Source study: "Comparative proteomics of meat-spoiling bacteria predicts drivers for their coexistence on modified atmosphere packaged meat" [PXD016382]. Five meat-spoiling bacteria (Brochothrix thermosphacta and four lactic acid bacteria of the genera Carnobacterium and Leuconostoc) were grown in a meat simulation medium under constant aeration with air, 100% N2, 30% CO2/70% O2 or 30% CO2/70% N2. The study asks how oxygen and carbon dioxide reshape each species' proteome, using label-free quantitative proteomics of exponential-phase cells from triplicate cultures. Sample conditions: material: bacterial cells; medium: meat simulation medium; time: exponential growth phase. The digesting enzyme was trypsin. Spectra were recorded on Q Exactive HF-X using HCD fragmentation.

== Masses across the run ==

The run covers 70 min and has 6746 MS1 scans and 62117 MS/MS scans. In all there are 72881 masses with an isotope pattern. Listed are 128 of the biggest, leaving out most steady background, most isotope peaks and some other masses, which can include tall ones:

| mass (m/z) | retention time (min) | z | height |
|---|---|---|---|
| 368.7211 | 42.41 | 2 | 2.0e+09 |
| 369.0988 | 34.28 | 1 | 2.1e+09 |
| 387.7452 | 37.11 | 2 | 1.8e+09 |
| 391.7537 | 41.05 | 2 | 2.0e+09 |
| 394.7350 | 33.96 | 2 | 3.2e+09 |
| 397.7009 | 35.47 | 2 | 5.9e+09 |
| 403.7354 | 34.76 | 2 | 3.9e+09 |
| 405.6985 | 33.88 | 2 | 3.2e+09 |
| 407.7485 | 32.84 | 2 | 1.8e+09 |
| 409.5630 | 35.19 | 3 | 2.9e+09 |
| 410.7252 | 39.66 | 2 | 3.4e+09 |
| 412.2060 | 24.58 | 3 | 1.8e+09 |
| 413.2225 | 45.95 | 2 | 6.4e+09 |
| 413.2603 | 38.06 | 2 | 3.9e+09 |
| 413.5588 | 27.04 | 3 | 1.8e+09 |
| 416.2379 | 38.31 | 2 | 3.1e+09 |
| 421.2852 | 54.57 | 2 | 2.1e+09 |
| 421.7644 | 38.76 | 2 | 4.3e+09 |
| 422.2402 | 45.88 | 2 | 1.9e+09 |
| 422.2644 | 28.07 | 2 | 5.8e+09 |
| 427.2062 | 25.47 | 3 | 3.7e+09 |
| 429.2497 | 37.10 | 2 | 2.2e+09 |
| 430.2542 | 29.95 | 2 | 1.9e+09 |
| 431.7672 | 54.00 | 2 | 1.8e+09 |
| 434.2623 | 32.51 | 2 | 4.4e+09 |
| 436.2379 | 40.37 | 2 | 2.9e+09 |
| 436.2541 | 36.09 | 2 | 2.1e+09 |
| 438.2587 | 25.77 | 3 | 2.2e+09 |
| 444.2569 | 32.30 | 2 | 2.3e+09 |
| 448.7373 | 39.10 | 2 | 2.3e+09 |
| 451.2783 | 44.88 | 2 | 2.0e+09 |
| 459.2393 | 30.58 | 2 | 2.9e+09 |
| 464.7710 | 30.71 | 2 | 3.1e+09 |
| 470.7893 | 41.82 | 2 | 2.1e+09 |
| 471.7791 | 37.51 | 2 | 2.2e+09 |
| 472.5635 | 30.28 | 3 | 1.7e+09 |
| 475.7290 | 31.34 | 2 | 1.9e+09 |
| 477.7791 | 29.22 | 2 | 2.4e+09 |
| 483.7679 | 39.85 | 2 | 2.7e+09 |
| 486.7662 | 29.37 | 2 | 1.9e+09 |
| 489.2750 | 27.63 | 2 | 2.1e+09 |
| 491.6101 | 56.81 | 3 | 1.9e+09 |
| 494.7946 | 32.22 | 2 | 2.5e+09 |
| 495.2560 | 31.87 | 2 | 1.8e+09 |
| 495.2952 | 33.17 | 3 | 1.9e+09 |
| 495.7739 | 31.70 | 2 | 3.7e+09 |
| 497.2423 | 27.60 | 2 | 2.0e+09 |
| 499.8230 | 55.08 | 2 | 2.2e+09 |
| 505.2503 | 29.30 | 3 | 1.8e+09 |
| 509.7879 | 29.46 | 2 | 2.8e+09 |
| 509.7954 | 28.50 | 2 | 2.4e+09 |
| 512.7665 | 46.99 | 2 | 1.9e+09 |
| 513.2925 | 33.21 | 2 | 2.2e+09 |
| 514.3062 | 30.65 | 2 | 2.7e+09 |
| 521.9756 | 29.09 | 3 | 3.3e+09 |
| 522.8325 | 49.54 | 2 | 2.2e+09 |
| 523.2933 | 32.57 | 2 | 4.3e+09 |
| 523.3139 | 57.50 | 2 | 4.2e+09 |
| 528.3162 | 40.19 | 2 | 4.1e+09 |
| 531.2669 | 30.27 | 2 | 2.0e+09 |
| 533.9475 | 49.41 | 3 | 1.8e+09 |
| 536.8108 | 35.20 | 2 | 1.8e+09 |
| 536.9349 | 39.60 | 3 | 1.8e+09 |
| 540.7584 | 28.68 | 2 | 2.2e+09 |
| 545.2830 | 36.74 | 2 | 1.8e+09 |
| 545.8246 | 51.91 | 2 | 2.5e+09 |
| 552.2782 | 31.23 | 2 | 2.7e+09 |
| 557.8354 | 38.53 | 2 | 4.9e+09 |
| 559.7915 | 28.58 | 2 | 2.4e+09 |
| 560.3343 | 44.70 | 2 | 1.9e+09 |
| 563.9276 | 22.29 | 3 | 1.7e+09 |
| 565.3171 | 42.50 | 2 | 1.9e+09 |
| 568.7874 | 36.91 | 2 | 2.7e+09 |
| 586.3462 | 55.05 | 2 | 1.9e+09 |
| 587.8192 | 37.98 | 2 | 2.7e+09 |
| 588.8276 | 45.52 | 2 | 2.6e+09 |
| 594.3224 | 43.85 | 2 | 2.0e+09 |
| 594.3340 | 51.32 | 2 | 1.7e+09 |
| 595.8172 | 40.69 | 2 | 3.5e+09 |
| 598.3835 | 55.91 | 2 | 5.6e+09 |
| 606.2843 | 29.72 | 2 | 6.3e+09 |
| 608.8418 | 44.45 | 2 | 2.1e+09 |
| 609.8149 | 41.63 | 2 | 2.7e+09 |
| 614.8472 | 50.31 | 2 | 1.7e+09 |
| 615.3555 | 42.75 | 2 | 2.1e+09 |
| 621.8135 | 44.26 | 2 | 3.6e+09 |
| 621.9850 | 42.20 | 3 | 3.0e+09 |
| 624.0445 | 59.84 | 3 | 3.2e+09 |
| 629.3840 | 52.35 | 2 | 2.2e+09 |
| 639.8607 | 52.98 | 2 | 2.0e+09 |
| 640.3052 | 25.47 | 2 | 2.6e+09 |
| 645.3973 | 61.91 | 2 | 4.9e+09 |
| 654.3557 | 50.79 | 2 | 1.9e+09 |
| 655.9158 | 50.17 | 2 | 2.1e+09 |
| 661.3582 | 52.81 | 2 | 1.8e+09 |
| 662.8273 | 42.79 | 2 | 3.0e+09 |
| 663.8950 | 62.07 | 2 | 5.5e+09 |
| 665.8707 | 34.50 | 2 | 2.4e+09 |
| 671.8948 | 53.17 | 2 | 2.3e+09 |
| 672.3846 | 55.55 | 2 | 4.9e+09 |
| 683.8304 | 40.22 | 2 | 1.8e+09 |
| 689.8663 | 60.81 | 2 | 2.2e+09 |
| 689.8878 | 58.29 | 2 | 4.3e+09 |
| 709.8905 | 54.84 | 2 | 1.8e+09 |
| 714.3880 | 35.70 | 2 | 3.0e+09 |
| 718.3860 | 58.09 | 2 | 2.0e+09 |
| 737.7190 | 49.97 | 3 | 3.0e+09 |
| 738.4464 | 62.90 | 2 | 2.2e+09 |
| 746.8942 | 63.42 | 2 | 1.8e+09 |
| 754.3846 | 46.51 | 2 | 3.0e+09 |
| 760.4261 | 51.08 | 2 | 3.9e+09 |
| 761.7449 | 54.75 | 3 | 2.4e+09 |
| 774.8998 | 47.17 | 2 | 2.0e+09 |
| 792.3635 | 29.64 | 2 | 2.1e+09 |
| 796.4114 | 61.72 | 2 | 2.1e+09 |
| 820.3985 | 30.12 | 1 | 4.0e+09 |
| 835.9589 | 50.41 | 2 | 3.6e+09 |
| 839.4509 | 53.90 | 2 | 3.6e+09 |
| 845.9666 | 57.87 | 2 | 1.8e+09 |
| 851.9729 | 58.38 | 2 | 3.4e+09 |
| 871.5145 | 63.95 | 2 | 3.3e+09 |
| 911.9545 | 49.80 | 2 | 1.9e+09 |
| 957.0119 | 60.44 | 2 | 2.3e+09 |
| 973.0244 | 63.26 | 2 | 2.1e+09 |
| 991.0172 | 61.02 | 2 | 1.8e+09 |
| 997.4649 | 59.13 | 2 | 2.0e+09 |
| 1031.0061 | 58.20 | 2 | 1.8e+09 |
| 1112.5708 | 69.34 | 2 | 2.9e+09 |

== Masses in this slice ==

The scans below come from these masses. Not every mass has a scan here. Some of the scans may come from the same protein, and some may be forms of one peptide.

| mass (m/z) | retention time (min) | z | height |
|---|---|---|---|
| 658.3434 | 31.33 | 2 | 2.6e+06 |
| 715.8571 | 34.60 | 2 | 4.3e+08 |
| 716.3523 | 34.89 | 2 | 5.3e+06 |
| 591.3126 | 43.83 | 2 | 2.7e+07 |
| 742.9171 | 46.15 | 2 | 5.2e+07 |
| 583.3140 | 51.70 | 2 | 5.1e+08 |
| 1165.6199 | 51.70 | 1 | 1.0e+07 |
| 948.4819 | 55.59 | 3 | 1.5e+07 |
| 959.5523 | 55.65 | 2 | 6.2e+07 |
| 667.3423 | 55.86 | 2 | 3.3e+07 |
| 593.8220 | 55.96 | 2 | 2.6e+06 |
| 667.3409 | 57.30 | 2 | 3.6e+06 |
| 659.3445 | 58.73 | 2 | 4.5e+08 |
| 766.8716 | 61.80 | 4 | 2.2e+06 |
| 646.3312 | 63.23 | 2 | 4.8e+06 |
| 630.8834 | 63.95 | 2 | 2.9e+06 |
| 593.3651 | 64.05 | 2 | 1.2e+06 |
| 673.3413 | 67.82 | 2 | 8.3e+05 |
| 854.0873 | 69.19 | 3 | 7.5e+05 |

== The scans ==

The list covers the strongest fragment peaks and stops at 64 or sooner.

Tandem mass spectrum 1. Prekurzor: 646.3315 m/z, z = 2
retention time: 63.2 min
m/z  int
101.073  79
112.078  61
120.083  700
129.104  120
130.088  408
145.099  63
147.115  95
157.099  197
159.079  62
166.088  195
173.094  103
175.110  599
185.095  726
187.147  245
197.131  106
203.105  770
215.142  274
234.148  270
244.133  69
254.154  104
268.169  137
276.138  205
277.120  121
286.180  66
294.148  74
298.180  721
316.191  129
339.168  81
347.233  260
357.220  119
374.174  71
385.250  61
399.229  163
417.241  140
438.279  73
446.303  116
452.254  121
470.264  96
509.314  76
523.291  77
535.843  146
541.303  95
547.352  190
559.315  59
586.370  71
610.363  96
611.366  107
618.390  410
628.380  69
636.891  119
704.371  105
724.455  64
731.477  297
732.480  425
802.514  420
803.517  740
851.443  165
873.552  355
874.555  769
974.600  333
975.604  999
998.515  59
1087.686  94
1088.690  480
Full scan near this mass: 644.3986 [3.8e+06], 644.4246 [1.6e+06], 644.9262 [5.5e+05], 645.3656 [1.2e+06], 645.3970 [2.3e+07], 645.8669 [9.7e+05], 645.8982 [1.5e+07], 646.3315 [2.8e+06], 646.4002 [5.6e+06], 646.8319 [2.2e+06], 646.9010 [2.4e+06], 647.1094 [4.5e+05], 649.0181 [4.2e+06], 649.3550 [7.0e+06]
Peak annotations: no ion series assigned
Best match: not identified

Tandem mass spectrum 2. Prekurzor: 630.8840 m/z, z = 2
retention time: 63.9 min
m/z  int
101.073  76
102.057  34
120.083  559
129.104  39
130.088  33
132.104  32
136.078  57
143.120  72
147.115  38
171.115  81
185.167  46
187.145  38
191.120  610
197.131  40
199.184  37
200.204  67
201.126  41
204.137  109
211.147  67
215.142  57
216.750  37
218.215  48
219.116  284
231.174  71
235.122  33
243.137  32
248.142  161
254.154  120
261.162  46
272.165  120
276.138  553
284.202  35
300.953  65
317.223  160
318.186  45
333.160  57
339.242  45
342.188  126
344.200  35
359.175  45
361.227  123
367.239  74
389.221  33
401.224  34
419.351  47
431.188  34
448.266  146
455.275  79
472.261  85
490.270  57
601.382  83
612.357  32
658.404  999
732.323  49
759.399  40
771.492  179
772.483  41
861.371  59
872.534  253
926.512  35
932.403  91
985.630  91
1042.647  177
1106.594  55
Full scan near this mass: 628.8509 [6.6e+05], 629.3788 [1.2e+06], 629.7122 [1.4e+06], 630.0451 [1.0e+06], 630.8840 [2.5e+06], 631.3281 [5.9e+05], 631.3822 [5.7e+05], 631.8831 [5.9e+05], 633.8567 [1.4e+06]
Peak annotations:
| m/z | ion |
|---|---|
| 120.083 | immonium F |
| 129.104 | y1-H2O |
| 130.088 | y1-NH3 |
| 143.120 | internal GL-CO |
| 147.115 | y1 |
| 171.115 | internal GL |
| 187.145 | internal LT-CO |
| 191.120 | a2 |
| 197.131 | internal LT-H2O |
| 211.147 | internal IP |
| 215.142 | internal LT |
| 219.116 | b2 |
| 248.142 | a3 |
| 254.154 | internal GLT-H2O |
| 272.165 | internal GLT |
| 276.138 | b3 |
| 318.186 | internal FGL |
| 361.227 | a4 |
| 389.221 | b4 |
| 448.266 | y3 |
| 472.261 | b5-H2O |
| 490.270 | b5 |
| 658.404 | y5 |
| 771.492 | y6 |
| 872.534 | y7 |
| 985.630 | y8 |
| 1042.647 | y9 |
Best match: AFGLTIPLM[Carbamidomethyl]LK (very low, 35%); alternatively AFGLTIPLMLK[Carbamidomethyl] (very low, 10%)

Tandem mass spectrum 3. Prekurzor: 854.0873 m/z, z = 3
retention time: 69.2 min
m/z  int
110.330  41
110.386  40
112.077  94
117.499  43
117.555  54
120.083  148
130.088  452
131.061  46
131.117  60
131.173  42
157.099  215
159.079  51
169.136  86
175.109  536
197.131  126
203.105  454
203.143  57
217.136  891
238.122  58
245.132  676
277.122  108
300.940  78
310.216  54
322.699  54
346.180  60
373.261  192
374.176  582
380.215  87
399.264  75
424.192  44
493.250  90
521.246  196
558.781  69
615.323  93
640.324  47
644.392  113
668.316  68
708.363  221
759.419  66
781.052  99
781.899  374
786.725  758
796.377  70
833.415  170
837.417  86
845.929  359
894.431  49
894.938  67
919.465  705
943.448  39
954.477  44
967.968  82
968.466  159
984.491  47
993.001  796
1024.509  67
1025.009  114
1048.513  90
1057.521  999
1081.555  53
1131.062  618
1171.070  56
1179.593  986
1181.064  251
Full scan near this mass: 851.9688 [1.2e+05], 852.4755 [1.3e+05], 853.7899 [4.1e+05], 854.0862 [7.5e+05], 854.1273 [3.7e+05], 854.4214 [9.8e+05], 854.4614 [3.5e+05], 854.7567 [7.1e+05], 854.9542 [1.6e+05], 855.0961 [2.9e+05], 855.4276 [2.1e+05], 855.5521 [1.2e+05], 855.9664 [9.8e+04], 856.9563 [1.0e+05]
Peak annotations:
| m/z | ion |
|---|---|
| 120.083 | immonium F |
| 175.109 | a2 |
| 203.105 | b2 |
| 217.136 | internal PF-CO |
| 245.132 | internal PF |
| 277.122 | internal FE |
| 322.699 | y5^2 |
| 346.180 | internal TPF |
| 373.261 | y3 |
| 374.176 | internal PFE |
| 380.215 | y6^2 |
| 424.192 | internal FEF |
| 493.250 | y8-NH3^2 |
| 521.246 | internal PFEF |
| 558.781 | y9^2 |
| 615.323 | y10^2 |
| 644.392 | y5 |
| 668.316 | internal PFEFF |
| 708.363 | y11^2 |
| 759.419 | y6 |
| 781.899 | y12^2 |
| 786.725 | y18^3 |
| 796.377 | internal PFEFFQ |
| 837.417 | y13-NH3^2 |
| 845.929 | y13^2 |
| 919.465 | y14^2 |
| 984.491 | y8-H2O |
| 993.001 | y15^2 |
| 1048.513 | y16-H2O^2 |
| 1057.521 | y16^2 |
| 1131.062 | y17^2 |
| 1171.070 | y18-NH3^2 |
| 1179.593 | y18^2 |
Best match: TTPFEFFQFWLNQDDRDVVR (high, 90%)

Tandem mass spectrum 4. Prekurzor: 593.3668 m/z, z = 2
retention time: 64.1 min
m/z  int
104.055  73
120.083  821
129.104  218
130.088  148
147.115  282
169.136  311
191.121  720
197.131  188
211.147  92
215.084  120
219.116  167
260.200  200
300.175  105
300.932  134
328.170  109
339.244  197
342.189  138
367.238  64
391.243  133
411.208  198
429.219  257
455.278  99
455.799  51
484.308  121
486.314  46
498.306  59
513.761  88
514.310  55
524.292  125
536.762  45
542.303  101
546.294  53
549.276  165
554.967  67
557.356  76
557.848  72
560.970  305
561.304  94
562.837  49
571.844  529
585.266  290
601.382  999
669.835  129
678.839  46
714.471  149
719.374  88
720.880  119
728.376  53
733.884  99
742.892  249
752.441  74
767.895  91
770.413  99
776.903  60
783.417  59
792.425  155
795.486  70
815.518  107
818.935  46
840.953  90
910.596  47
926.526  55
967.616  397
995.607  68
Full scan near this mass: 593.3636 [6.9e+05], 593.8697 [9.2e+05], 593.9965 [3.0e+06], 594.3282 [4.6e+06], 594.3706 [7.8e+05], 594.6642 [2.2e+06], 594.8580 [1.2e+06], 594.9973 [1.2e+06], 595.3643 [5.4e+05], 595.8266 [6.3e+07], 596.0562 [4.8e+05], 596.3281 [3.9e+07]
Peak annotations:
| m/z | ion |
|---|---|
| 104.055 | immonium M |
| 120.083 | immonium F |
| 129.104 | y1-H2O |
| 130.088 | y1-NH3 |
| 147.115 | y1 |
| 169.136 | internal LT[Dehydrated]-CO |
| 191.121 | a2 |
| 197.131 | internal LT[Dehydrated] |
| 211.147 | internal IP |
| 219.116 | b2 |
| 260.200 | y2 |
| 342.189 | internal PLM |
| 367.238 | internal GLT[Dehydrated]I |
| 391.243 | y3 |
| 455.278 | internal IPLM |
| 455.799 | y8^2 |
| 484.308 | y9^2 |
| 557.848 | y10^2 |
| 601.382 | y5 |
| 714.471 | y6 |
| 795.486 | b8 |
| 910.596 | y8 |
| 926.526 | b9 |
| 967.616 | y9 |
Best match: AFGLT[Dehydrated]IPLMLK (low, 55%)

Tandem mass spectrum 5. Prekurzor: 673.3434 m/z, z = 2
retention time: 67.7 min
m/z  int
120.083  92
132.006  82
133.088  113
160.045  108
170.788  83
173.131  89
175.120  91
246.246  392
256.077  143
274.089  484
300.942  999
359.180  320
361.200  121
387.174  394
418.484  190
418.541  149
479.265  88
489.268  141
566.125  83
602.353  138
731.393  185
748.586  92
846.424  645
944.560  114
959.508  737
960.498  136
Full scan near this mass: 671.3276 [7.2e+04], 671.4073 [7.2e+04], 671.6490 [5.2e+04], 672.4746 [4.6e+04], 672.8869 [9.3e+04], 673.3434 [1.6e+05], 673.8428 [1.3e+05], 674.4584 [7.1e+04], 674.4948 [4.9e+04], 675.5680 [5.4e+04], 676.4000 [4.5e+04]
Peak annotations:
| m/z | ion |
|---|---|
| 160.045 | b1 |
| 175.120 | y1 |
| 256.077 | b2-H2O |
| 274.089 | b2 |
| 359.180 | a3 |
| 361.200 | y2 |
| 387.174 | b3 |
| 489.268 | y3 |
| 602.353 | y4 |
| 731.393 | y5 |
| 846.424 | y6 |
| 959.508 | y7 |
Best match: [Formyl]-MNIIDELQWR (high, 90%)

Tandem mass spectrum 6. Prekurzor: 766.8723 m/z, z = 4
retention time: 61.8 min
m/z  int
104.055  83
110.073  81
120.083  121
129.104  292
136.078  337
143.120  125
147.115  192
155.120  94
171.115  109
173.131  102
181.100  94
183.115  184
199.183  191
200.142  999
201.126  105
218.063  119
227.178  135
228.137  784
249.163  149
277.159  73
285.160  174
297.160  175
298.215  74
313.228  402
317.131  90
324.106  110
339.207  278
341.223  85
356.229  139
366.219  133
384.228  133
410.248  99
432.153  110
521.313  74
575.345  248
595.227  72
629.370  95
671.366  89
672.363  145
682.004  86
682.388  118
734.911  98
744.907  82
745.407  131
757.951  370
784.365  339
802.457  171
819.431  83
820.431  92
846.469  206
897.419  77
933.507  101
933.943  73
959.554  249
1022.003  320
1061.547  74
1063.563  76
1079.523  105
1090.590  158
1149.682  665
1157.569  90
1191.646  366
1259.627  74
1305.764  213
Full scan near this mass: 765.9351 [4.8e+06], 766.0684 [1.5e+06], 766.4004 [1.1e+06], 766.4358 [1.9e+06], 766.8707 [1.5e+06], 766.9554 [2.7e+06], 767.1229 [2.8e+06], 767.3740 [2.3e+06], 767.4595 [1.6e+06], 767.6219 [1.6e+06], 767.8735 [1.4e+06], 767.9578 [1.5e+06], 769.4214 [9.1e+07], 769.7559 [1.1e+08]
Peak annotations:
| m/z | ion |
|---|---|
| 104.055 | immonium M |
| 110.073 | immonium H |
| 120.083 | immonium F |
| 129.104 | y1-H2O |
| 136.078 | immonium Y |
| 147.115 | y1 |
| 200.142 | a2 |
| 228.137 | b2 |
| 297.160 | b3-H2O |
| 317.131 | internal C[Carbamidomethyl]GV |
| 410.248 | b4-H2O |
| 784.365 | y6 |
| 1022.003 | y18^2 |
| 1079.523 | y19^2 |
| 1157.569 | y21^2 |
Best match: NISLYC[Carbamidomethyl]GVDPTGDSMHIGHLIPFMMMK (low, 60%)

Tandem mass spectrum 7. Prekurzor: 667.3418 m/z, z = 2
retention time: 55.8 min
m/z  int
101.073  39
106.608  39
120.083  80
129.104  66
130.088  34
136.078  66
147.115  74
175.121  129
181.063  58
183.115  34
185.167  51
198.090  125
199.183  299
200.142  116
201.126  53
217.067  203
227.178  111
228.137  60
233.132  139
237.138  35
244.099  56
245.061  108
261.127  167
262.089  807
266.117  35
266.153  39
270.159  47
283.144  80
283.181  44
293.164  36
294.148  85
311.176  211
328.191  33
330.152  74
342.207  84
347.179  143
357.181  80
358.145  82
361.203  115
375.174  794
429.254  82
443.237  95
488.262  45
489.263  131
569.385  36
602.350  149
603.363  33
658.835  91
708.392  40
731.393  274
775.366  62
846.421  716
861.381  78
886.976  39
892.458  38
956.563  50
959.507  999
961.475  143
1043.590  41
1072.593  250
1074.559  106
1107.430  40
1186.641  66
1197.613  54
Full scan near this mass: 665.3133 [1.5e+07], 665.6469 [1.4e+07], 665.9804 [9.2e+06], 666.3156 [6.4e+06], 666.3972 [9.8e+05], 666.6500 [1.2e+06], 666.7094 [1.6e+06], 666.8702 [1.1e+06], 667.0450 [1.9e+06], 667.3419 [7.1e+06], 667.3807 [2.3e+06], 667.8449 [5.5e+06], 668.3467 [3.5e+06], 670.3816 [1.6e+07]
Relative to scan 5, this peptide measures about 12.00 Da lighter. Shared peaks include scan 5's y1, y2, y3, y4, y5, y6 and y7. Moved by the same mass: that scan's b2 to 262.089, b3 to 375.174.
Peak annotations:
| m/z | ion |
|---|---|
| 101.073 | immonium Q |
| 175.121 | y1 |
| 198.090 | b2-CH4SO |
| 199.183 | internal II-CO |
| 200.142 | internal NI-CO |
| 227.178 | internal II |
| 228.137 | internal NI |
| 245.061 | b2-NH3 |
| 262.089 | b2 |
| 311.176 | b3-CH4SO |
| 342.207 | internal IID |
| 347.179 | a3 |
| 358.145 | b3-NH3 |
| 361.203 | y2 |
| 375.174 | b3 |
| 488.262 | b4 |
| 489.263 | y3 |
| 602.350 | y4 |
| 731.393 | y5 |
| 846.421 | y6 |
| 959.507 | y7 |
| 1072.593 | y8 |
| 1186.641 | y9 |
Best match: M[Oxidation]NIIDELQWR (very high, 99%)

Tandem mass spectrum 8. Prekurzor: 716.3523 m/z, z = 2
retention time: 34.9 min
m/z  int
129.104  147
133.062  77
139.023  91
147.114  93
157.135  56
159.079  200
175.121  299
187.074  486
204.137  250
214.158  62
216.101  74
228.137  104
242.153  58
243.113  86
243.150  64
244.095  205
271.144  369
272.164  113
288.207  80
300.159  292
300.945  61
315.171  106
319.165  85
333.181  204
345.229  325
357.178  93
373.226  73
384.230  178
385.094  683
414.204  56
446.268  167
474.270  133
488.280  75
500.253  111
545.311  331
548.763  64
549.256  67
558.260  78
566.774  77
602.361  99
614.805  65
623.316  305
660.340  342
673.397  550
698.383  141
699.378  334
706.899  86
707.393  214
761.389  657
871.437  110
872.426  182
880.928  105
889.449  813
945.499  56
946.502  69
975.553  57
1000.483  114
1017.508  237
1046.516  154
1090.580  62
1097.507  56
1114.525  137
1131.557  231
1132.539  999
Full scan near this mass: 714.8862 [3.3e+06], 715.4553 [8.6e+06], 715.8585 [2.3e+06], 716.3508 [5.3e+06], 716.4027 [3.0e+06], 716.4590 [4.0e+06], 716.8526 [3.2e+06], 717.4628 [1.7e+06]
Peak annotations:
| m/z | ion |
|---|---|
| 159.079 | a2 |
| 175.121 | y1 |
| 187.074 | b2 |
| 216.101 | internal N[Deamidated]Q-CO |
| 244.095 | internal N[Deamidated]Q |
| 272.164 | a3 |
| 288.207 | y2 |
| 300.159 | b3 |
| 345.229 | y3 |
| 474.270 | y4 |
| 500.253 | y9-H2O^2 |
| 545.311 | y5 |
| 558.260 | y10-NH3^2 |
| 566.774 | y10^2 |
| 614.805 | y11-NH3^2 |
| 623.316 | y11^2 |
| 660.340 | y6 |
| 761.389 | y7 |
| 871.437 | y8-H2O |
| 872.426 | y8-NH3 |
| 889.449 | y8 |
| 1000.483 | y9-NH3 |
| 1017.508 | y9 |
| 1114.525 | y10-H2O |
| 1132.539 | y10 |
Best match: DAIN[Deamidated]QQTDAEGLR (moderate, 65%); alternatively DAINQQTDAEGLR selected as M+1 (very low, 30%)

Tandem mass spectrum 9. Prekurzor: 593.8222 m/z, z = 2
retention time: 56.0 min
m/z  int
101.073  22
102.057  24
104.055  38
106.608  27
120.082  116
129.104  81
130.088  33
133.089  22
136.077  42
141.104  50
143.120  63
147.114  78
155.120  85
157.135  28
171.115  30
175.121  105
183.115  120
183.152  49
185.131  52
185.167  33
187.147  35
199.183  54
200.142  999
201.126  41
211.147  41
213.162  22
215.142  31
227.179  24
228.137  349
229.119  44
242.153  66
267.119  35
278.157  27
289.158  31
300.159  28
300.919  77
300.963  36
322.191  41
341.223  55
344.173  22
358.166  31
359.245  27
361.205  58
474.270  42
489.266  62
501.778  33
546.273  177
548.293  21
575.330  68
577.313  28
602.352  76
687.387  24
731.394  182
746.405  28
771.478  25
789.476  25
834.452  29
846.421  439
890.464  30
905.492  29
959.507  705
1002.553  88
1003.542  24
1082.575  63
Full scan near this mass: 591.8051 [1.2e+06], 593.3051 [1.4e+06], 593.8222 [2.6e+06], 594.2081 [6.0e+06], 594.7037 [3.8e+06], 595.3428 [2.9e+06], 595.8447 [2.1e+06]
Against scan 7, the neutral mass is about 147.04 Da lighter. Shared peaks include that scan's y1, y2, y3, y4, y5, y6 and y7. Moved by the same mass: that scan's b3 to 228.137 (b2 here), b4 to 341.223 (b3 here).
Peak annotations:
| m/z | ion |
|---|---|
| 101.073 | immonium Q |
| 102.057 | immonium E |
| 175.121 | y1 |
| 199.183 | internal II-CO |
| 200.142 | a2 |
| 227.179 | internal II |
| 228.137 | b2 |
| 242.153 | internal LQ |
| 341.223 | b3 |
| 344.173 | y2-NH3 |
| 358.166 | internal IDE |
| 361.205 | y2 |
| 489.266 | y3 |
| 602.352 | y4 |
| 731.394 | y5 |
| 846.421 | y6 |
| 959.507 | y7 |
Best match: NIIDELQWR (very high, 99%)

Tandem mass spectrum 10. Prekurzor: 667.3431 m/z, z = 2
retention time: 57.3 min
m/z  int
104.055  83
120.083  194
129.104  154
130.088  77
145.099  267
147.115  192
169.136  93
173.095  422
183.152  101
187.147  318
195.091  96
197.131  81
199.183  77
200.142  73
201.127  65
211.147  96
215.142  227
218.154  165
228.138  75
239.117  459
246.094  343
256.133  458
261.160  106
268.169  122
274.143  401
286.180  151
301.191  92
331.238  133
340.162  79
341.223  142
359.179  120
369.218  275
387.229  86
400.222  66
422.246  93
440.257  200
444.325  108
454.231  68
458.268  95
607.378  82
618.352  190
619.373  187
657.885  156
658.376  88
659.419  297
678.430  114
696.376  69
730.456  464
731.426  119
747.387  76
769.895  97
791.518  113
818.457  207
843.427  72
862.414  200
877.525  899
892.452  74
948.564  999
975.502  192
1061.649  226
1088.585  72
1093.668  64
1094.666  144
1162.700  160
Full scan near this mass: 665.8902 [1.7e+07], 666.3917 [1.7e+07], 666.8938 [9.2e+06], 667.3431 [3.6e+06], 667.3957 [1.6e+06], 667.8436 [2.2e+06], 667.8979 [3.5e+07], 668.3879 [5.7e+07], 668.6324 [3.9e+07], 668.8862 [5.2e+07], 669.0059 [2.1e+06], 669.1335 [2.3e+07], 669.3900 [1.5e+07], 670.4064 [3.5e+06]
Peak annotations:
| m/z | ion |
|---|---|
| 104.055 | immonium M |
| 246.094 | b2 |
| 359.179 | b3 |
| 747.387 | y5 |
| 862.414 | y6 |
| 975.502 | y7 |
| 1088.585 | y8 |
Best match: MNIIDELQW[Oxidation]R (very low, 35%)

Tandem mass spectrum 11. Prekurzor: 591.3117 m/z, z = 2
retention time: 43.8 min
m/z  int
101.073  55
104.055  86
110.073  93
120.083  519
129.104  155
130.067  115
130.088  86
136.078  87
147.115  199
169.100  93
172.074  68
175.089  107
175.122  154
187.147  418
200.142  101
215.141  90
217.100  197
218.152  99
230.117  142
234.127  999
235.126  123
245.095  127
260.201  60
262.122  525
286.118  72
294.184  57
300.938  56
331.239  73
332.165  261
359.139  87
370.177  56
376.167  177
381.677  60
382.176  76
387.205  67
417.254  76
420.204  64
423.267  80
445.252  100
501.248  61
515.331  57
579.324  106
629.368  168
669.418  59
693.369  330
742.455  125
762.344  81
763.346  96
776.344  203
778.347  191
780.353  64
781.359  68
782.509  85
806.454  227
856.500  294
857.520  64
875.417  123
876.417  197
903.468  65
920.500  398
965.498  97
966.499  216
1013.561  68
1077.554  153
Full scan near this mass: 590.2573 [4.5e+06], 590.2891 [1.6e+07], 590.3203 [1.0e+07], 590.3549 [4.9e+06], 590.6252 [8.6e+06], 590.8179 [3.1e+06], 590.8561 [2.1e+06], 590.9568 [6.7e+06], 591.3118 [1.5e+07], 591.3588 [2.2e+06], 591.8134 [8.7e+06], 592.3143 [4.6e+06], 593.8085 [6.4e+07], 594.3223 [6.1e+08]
Peak annotations:
| m/z | ion |
|---|---|
| 104.055 | immonium M |
| 120.083 | immonium F |
| 129.104 | y1-H2O |
| 130.088 | y1-NH3 |
| 147.115 | y1 |
| 200.142 | y2-H2O |
| 218.152 | y2 |
| 234.127 | a2 |
| 245.095 | b2-NH3 |
| 262.122 | b2 |
| 331.239 | y3 |
| 359.139 | b3-NH3 |
| 376.167 | b3 |
| 579.324 | y5 |
| 629.368 | y6-CH4SO |
| 693.369 | y6 |
| 742.455 | y7-CH4SO |
| 806.454 | y7 |
| 856.500 | y8-CH4SO |
| 903.468 | y8-NH3 |
| 920.500 | y8 |
Best match: NFNINTM[Oxidation]LAK (very high, 99%)
Probable second peptide in the scan: HPANMQTIVGSMNPDR, charge 3, m/z 589.95; its peaks: y1 175.122, y3 387.205, b4 420.204, y4 501.248, y7 776.344, b7 780.353, y8 875.417

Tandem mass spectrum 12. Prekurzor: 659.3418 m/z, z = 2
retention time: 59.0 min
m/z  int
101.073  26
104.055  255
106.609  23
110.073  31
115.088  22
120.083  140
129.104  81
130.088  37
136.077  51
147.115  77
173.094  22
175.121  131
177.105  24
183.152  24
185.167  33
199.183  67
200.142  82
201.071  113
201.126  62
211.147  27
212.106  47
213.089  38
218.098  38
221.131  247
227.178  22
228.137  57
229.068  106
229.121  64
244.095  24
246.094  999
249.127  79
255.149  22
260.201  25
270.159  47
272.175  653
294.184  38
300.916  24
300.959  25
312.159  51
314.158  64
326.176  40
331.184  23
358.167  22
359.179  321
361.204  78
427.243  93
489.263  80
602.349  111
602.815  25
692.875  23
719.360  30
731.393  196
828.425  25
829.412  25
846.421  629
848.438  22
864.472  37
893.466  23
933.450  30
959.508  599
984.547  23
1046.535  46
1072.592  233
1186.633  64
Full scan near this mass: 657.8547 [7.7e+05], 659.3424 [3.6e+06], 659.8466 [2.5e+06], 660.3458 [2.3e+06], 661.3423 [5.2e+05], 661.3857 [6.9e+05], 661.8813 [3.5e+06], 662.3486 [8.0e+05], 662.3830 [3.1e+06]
Relative to scan 7, the neutral mass is about 16.00 Da lighter. The peaks in common include that scan's y2, y3, y4, y5, y6, y7, y8 and y9. Moved by the same mass: that scan's b2 to 246.094, b3 to 359.179.
Peak annotations:
| m/z | ion |
|---|---|
| 101.073 | immonium Q |
| 104.055 | immonium M |
| 175.121 | y1 |
| 199.183 | internal II-CO |
| 200.142 | internal NI-CO |
| 201.126 | internal ID-CO |
| 218.098 | a2 |
| 227.178 | internal II |
| 228.137 | internal NI |
| 229.068 | b2-NH3 |
| 229.121 | internal ID |
| 246.094 | b2 |
| 331.184 | a3 |
| 358.167 | internal IDE |
| 359.179 | b3 |
| 361.204 | y2 |
| 489.263 | y3 |
| 602.349 | y4 |
| 731.393 | y5 |
| 846.421 | y6 |
| 959.508 | y7 |
| 1072.592 | y8 |
| 1186.633 | y9 |
Best match: MNIIDELQWR (very high, 99%)

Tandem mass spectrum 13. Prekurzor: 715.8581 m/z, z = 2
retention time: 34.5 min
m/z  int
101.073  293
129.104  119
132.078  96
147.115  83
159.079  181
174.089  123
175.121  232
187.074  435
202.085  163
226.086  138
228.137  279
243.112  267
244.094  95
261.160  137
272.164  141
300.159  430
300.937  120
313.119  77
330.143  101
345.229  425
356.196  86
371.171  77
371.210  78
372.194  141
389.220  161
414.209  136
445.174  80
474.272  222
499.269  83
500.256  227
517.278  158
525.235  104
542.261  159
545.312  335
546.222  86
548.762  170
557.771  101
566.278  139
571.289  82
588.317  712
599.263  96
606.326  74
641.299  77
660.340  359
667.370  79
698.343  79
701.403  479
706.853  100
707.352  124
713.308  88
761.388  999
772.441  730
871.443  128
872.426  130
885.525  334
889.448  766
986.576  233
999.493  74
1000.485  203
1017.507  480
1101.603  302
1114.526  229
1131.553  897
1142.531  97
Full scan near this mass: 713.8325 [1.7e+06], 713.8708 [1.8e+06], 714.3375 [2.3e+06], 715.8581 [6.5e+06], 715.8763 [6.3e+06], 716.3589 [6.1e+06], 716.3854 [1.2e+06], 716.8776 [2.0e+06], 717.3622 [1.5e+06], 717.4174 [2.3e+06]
Peak annotations:
| m/z | ion |
|---|---|
| 101.073 | immonium Q |
| 159.079 | a2 |
| 175.121 | y1 |
| 187.074 | b2 |
| 228.137 | internal IN |
| 243.112 | internal NQ |
| 272.164 | a3 |
| 300.159 | b3 |
| 345.229 | y3 |
| 356.196 | internal INQ |
| 371.171 | internal NQQ |
| 372.194 | y7-H2O^2 |
| 474.272 | y4 |
| 500.256 | y9-H2O^2 |
| 525.235 | b5-NH3 |
| 542.261 | b5 |
| 545.312 | y5 |
| 557.771 | y10-NH3^2 |
| 566.278 | y10^2 |
| 660.340 | y6 |
| 706.853 | p-H2O^2 |
| 707.352 | p-H2O^2+i |
| 761.388 | y7 |
| 871.443 | y8-H2O |
| 872.426 | y8-NH3 |
| 889.448 | y8 |
| 999.493 | y9-H2O |
| 1000.485 | y9-NH3 |
| 1017.507 | y9 |
| 1114.526 | y10-NH3 |
| 1131.553 | y10 |
Best match: DAINQQTDAEGLR (very high, 99%)
Probable second peptide in the scan: NSQDTLAIAQQNK, charge 2, m/z 715.87; its peaks: y1 147.115, b2 202.085, y2 261.160, b3 330.143, y3 389.220, b4 445.174, y4 517.278, b5 546.222, y5 588.317, y6 701.403, y7 772.441, y8 885.525, y9 986.576, y10 1101.603

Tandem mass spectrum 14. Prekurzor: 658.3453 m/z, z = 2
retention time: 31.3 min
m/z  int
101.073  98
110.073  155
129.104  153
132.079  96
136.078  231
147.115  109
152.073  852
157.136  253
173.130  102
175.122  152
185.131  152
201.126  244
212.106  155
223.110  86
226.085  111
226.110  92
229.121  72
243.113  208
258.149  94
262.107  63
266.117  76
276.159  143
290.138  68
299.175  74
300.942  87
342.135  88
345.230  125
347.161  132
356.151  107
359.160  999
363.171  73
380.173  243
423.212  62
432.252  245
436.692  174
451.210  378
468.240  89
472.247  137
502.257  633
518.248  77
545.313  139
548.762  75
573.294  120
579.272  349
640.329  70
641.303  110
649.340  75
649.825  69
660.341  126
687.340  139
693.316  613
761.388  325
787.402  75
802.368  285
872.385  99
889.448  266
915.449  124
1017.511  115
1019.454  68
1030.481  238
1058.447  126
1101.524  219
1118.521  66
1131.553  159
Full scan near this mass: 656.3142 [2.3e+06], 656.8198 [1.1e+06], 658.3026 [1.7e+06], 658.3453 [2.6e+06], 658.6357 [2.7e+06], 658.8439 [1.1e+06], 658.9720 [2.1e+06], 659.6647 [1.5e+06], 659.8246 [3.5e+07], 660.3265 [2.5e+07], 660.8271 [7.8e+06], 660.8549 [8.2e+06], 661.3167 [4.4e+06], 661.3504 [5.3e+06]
Against scan 13, the neutral mass is about 115.03 Da lighter. Recurring here: that scan's y1, y3, y5, y6, y7, y8, y9 and y10. Moved by the same mass: scan 13's b3 to 185.131 (b2 here).
Peak annotations:
| m/z | ion |
|---|---|
| 101.073 | immonium Q |
| 157.136 | a2 |
| 175.122 | y1 |
| 185.131 | b2 |
| 299.175 | b3 |
| 345.230 | y3 |
| 545.313 | y5 |
| 649.340 | p-H2O^2 |
| 649.825 | p-NH3^2 |
| 660.341 | y6 |
| 761.388 | y7 |
| 889.448 | y8 |
| 1017.511 | y9 |
| 1131.553 | y10 |
Best match: AINQQTDAEGLR (very high, 99%)

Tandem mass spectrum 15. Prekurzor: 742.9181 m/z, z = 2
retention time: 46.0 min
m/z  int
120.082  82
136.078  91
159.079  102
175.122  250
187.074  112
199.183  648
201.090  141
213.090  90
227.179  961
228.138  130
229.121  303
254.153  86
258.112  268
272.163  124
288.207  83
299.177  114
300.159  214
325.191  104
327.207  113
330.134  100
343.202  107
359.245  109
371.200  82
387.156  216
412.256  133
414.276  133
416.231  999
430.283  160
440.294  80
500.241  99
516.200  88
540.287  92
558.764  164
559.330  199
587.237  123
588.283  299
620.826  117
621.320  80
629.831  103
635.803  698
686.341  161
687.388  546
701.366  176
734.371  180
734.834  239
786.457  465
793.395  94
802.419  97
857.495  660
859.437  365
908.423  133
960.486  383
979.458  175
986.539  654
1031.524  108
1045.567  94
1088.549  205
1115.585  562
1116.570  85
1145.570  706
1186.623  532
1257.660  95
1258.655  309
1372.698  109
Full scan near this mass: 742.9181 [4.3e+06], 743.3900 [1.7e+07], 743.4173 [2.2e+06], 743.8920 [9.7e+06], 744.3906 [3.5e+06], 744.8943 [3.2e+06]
Peak annotations:
| m/z | ion |
|---|---|
| 175.122 | y1 |
| 199.183 | a2 |
| 227.179 | b2 |
| 228.138 | internal IGG |
| 254.153 | internal GTI-H2O |
| 272.163 | internal GTI |
| 299.177 | internal IGGA |
| 416.231 | y4 |
| 588.283 | y6 |
| 620.826 | y14-H2O^2 |
| 621.320 | y14-NH3^2 |
| 629.831 | y14^2 |
| 701.366 | y7 |
| 802.419 | y8 |
| 859.437 | y9 |
| 960.486 | y10 |
| 1031.524 | y11 |
| 1088.549 | y12 |
| 1145.570 | y13 |
| 1258.655 | y14 |
Best match: ILIGGATGTIGDPSGR (very high, 99%)

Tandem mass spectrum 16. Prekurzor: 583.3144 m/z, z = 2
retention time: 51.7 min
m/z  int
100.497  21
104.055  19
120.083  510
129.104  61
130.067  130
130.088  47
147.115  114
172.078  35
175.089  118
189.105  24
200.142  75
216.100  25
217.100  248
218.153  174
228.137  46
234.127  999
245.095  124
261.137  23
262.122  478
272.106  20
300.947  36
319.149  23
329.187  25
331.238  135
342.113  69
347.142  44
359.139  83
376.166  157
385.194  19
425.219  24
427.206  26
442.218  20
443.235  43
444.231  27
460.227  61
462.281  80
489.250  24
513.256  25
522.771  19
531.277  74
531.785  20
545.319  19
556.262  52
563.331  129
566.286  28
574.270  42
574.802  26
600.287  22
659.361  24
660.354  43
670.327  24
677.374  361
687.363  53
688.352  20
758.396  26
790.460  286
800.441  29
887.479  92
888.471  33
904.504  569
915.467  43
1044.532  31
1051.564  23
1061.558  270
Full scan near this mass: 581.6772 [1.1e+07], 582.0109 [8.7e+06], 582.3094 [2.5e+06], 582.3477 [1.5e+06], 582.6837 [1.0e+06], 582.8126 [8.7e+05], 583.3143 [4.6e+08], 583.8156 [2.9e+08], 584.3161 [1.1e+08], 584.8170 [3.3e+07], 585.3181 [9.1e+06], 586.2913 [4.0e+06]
Against scan 11, this peptide measures about 15.99 Da lighter. Recurring here: that scan's b2, b3, y1, y2 and y3. Shifted by that mass: scan 11's y5 to 563.331, y6 to 677.374, y7 to 790.460, y8 to 904.504.
Peak annotations:
| m/z | ion |
|---|---|
| 104.055 | immonium M |
| 120.083 | immonium F |
| 129.104 | y1-H2O |
| 130.088 | y1-NH3 |
| 147.115 | y1 |
| 200.142 | y2-H2O |
| 216.100 | internal NT |
| 218.153 | y2 |
| 228.137 | internal NI |
| 234.127 | a2 |
| 245.095 | b2-NH3 |
| 262.122 | b2 |
| 329.187 | internal INT |
| 331.238 | y3 |
| 347.142 | internal NTM |
| 359.139 | b3-NH3 |
| 376.166 | b3 |
| 460.227 | internal INTM |
| 462.281 | y4 |
| 489.250 | b4 |
| 545.319 | y5-H2O |
| 563.331 | y5 |
| 574.802 | p-NH3^2 |
| 659.361 | y6-H2O |
| 660.354 | y6-NH3 |
| 677.374 | y6 |
| 790.460 | y7 |
| 887.479 | y8-NH3 |
| 904.504 | y8 |
Best match: NFNINTMLAK (very high, 99%)

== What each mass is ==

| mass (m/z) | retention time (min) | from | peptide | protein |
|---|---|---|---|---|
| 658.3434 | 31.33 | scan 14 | AINQQTDAEGLR | tyrS |
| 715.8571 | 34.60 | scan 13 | DAINQQTDAEGLR | tyrS |
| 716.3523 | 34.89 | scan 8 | DAIN[Deamidated]QQTDAEGLR (uncertain) | tyrS |
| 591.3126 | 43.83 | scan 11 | NFNINTM[Oxidation]LAK | tyrS |
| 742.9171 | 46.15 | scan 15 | ILIGGATGTIGDPSGR | tyrS |
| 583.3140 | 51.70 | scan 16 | NFNINTMLAK | tyrS |
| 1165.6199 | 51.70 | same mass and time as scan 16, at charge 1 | NFNINTMLAK | tyrS |
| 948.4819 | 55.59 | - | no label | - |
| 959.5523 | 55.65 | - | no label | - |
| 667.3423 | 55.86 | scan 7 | M[Oxidation]NIIDELQWR | tyrS |
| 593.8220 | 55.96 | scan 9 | NIIDELQWR | tyrS |
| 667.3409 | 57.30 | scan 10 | MNIIDELQW[Oxidation]R (only a guess) | tyrS, if the peptide is right |
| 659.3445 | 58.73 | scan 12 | MNIIDELQWR | tyrS |
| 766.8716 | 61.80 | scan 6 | NISLYC[Carbamidomethyl]GVDPTGDSMHIGHLIPFMMMK (uncertain) | tyrS, if the peptide is right |
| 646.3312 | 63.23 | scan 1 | no label | - |
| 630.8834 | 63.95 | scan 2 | AFGLTIPLM[Carbamidomethyl]LK (only a guess) | tyrS, if the peptide is right |
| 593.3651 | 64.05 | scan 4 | AFGLT[Dehydrated]IPLMLK (uncertain) | tyrS, if the peptide is right |
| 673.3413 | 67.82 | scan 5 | [Formyl]-MNIIDELQWR | tyrS |
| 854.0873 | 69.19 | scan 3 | TTPFEFFQFWLNQDDRDVVR | tyrS |

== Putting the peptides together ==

- Scans 3, 5, 7, 8, 9, 11, 12, 13, 14, 15 and 16: 7 peptides of Tyrosine--tRNA ligase (tyrS, A0A2R8A3N8). These scans cover residues 1-23, 67-82, 141-150 and 246-265 of its 419 residues. Scans 2, 4, 6 and 10 may belong here too.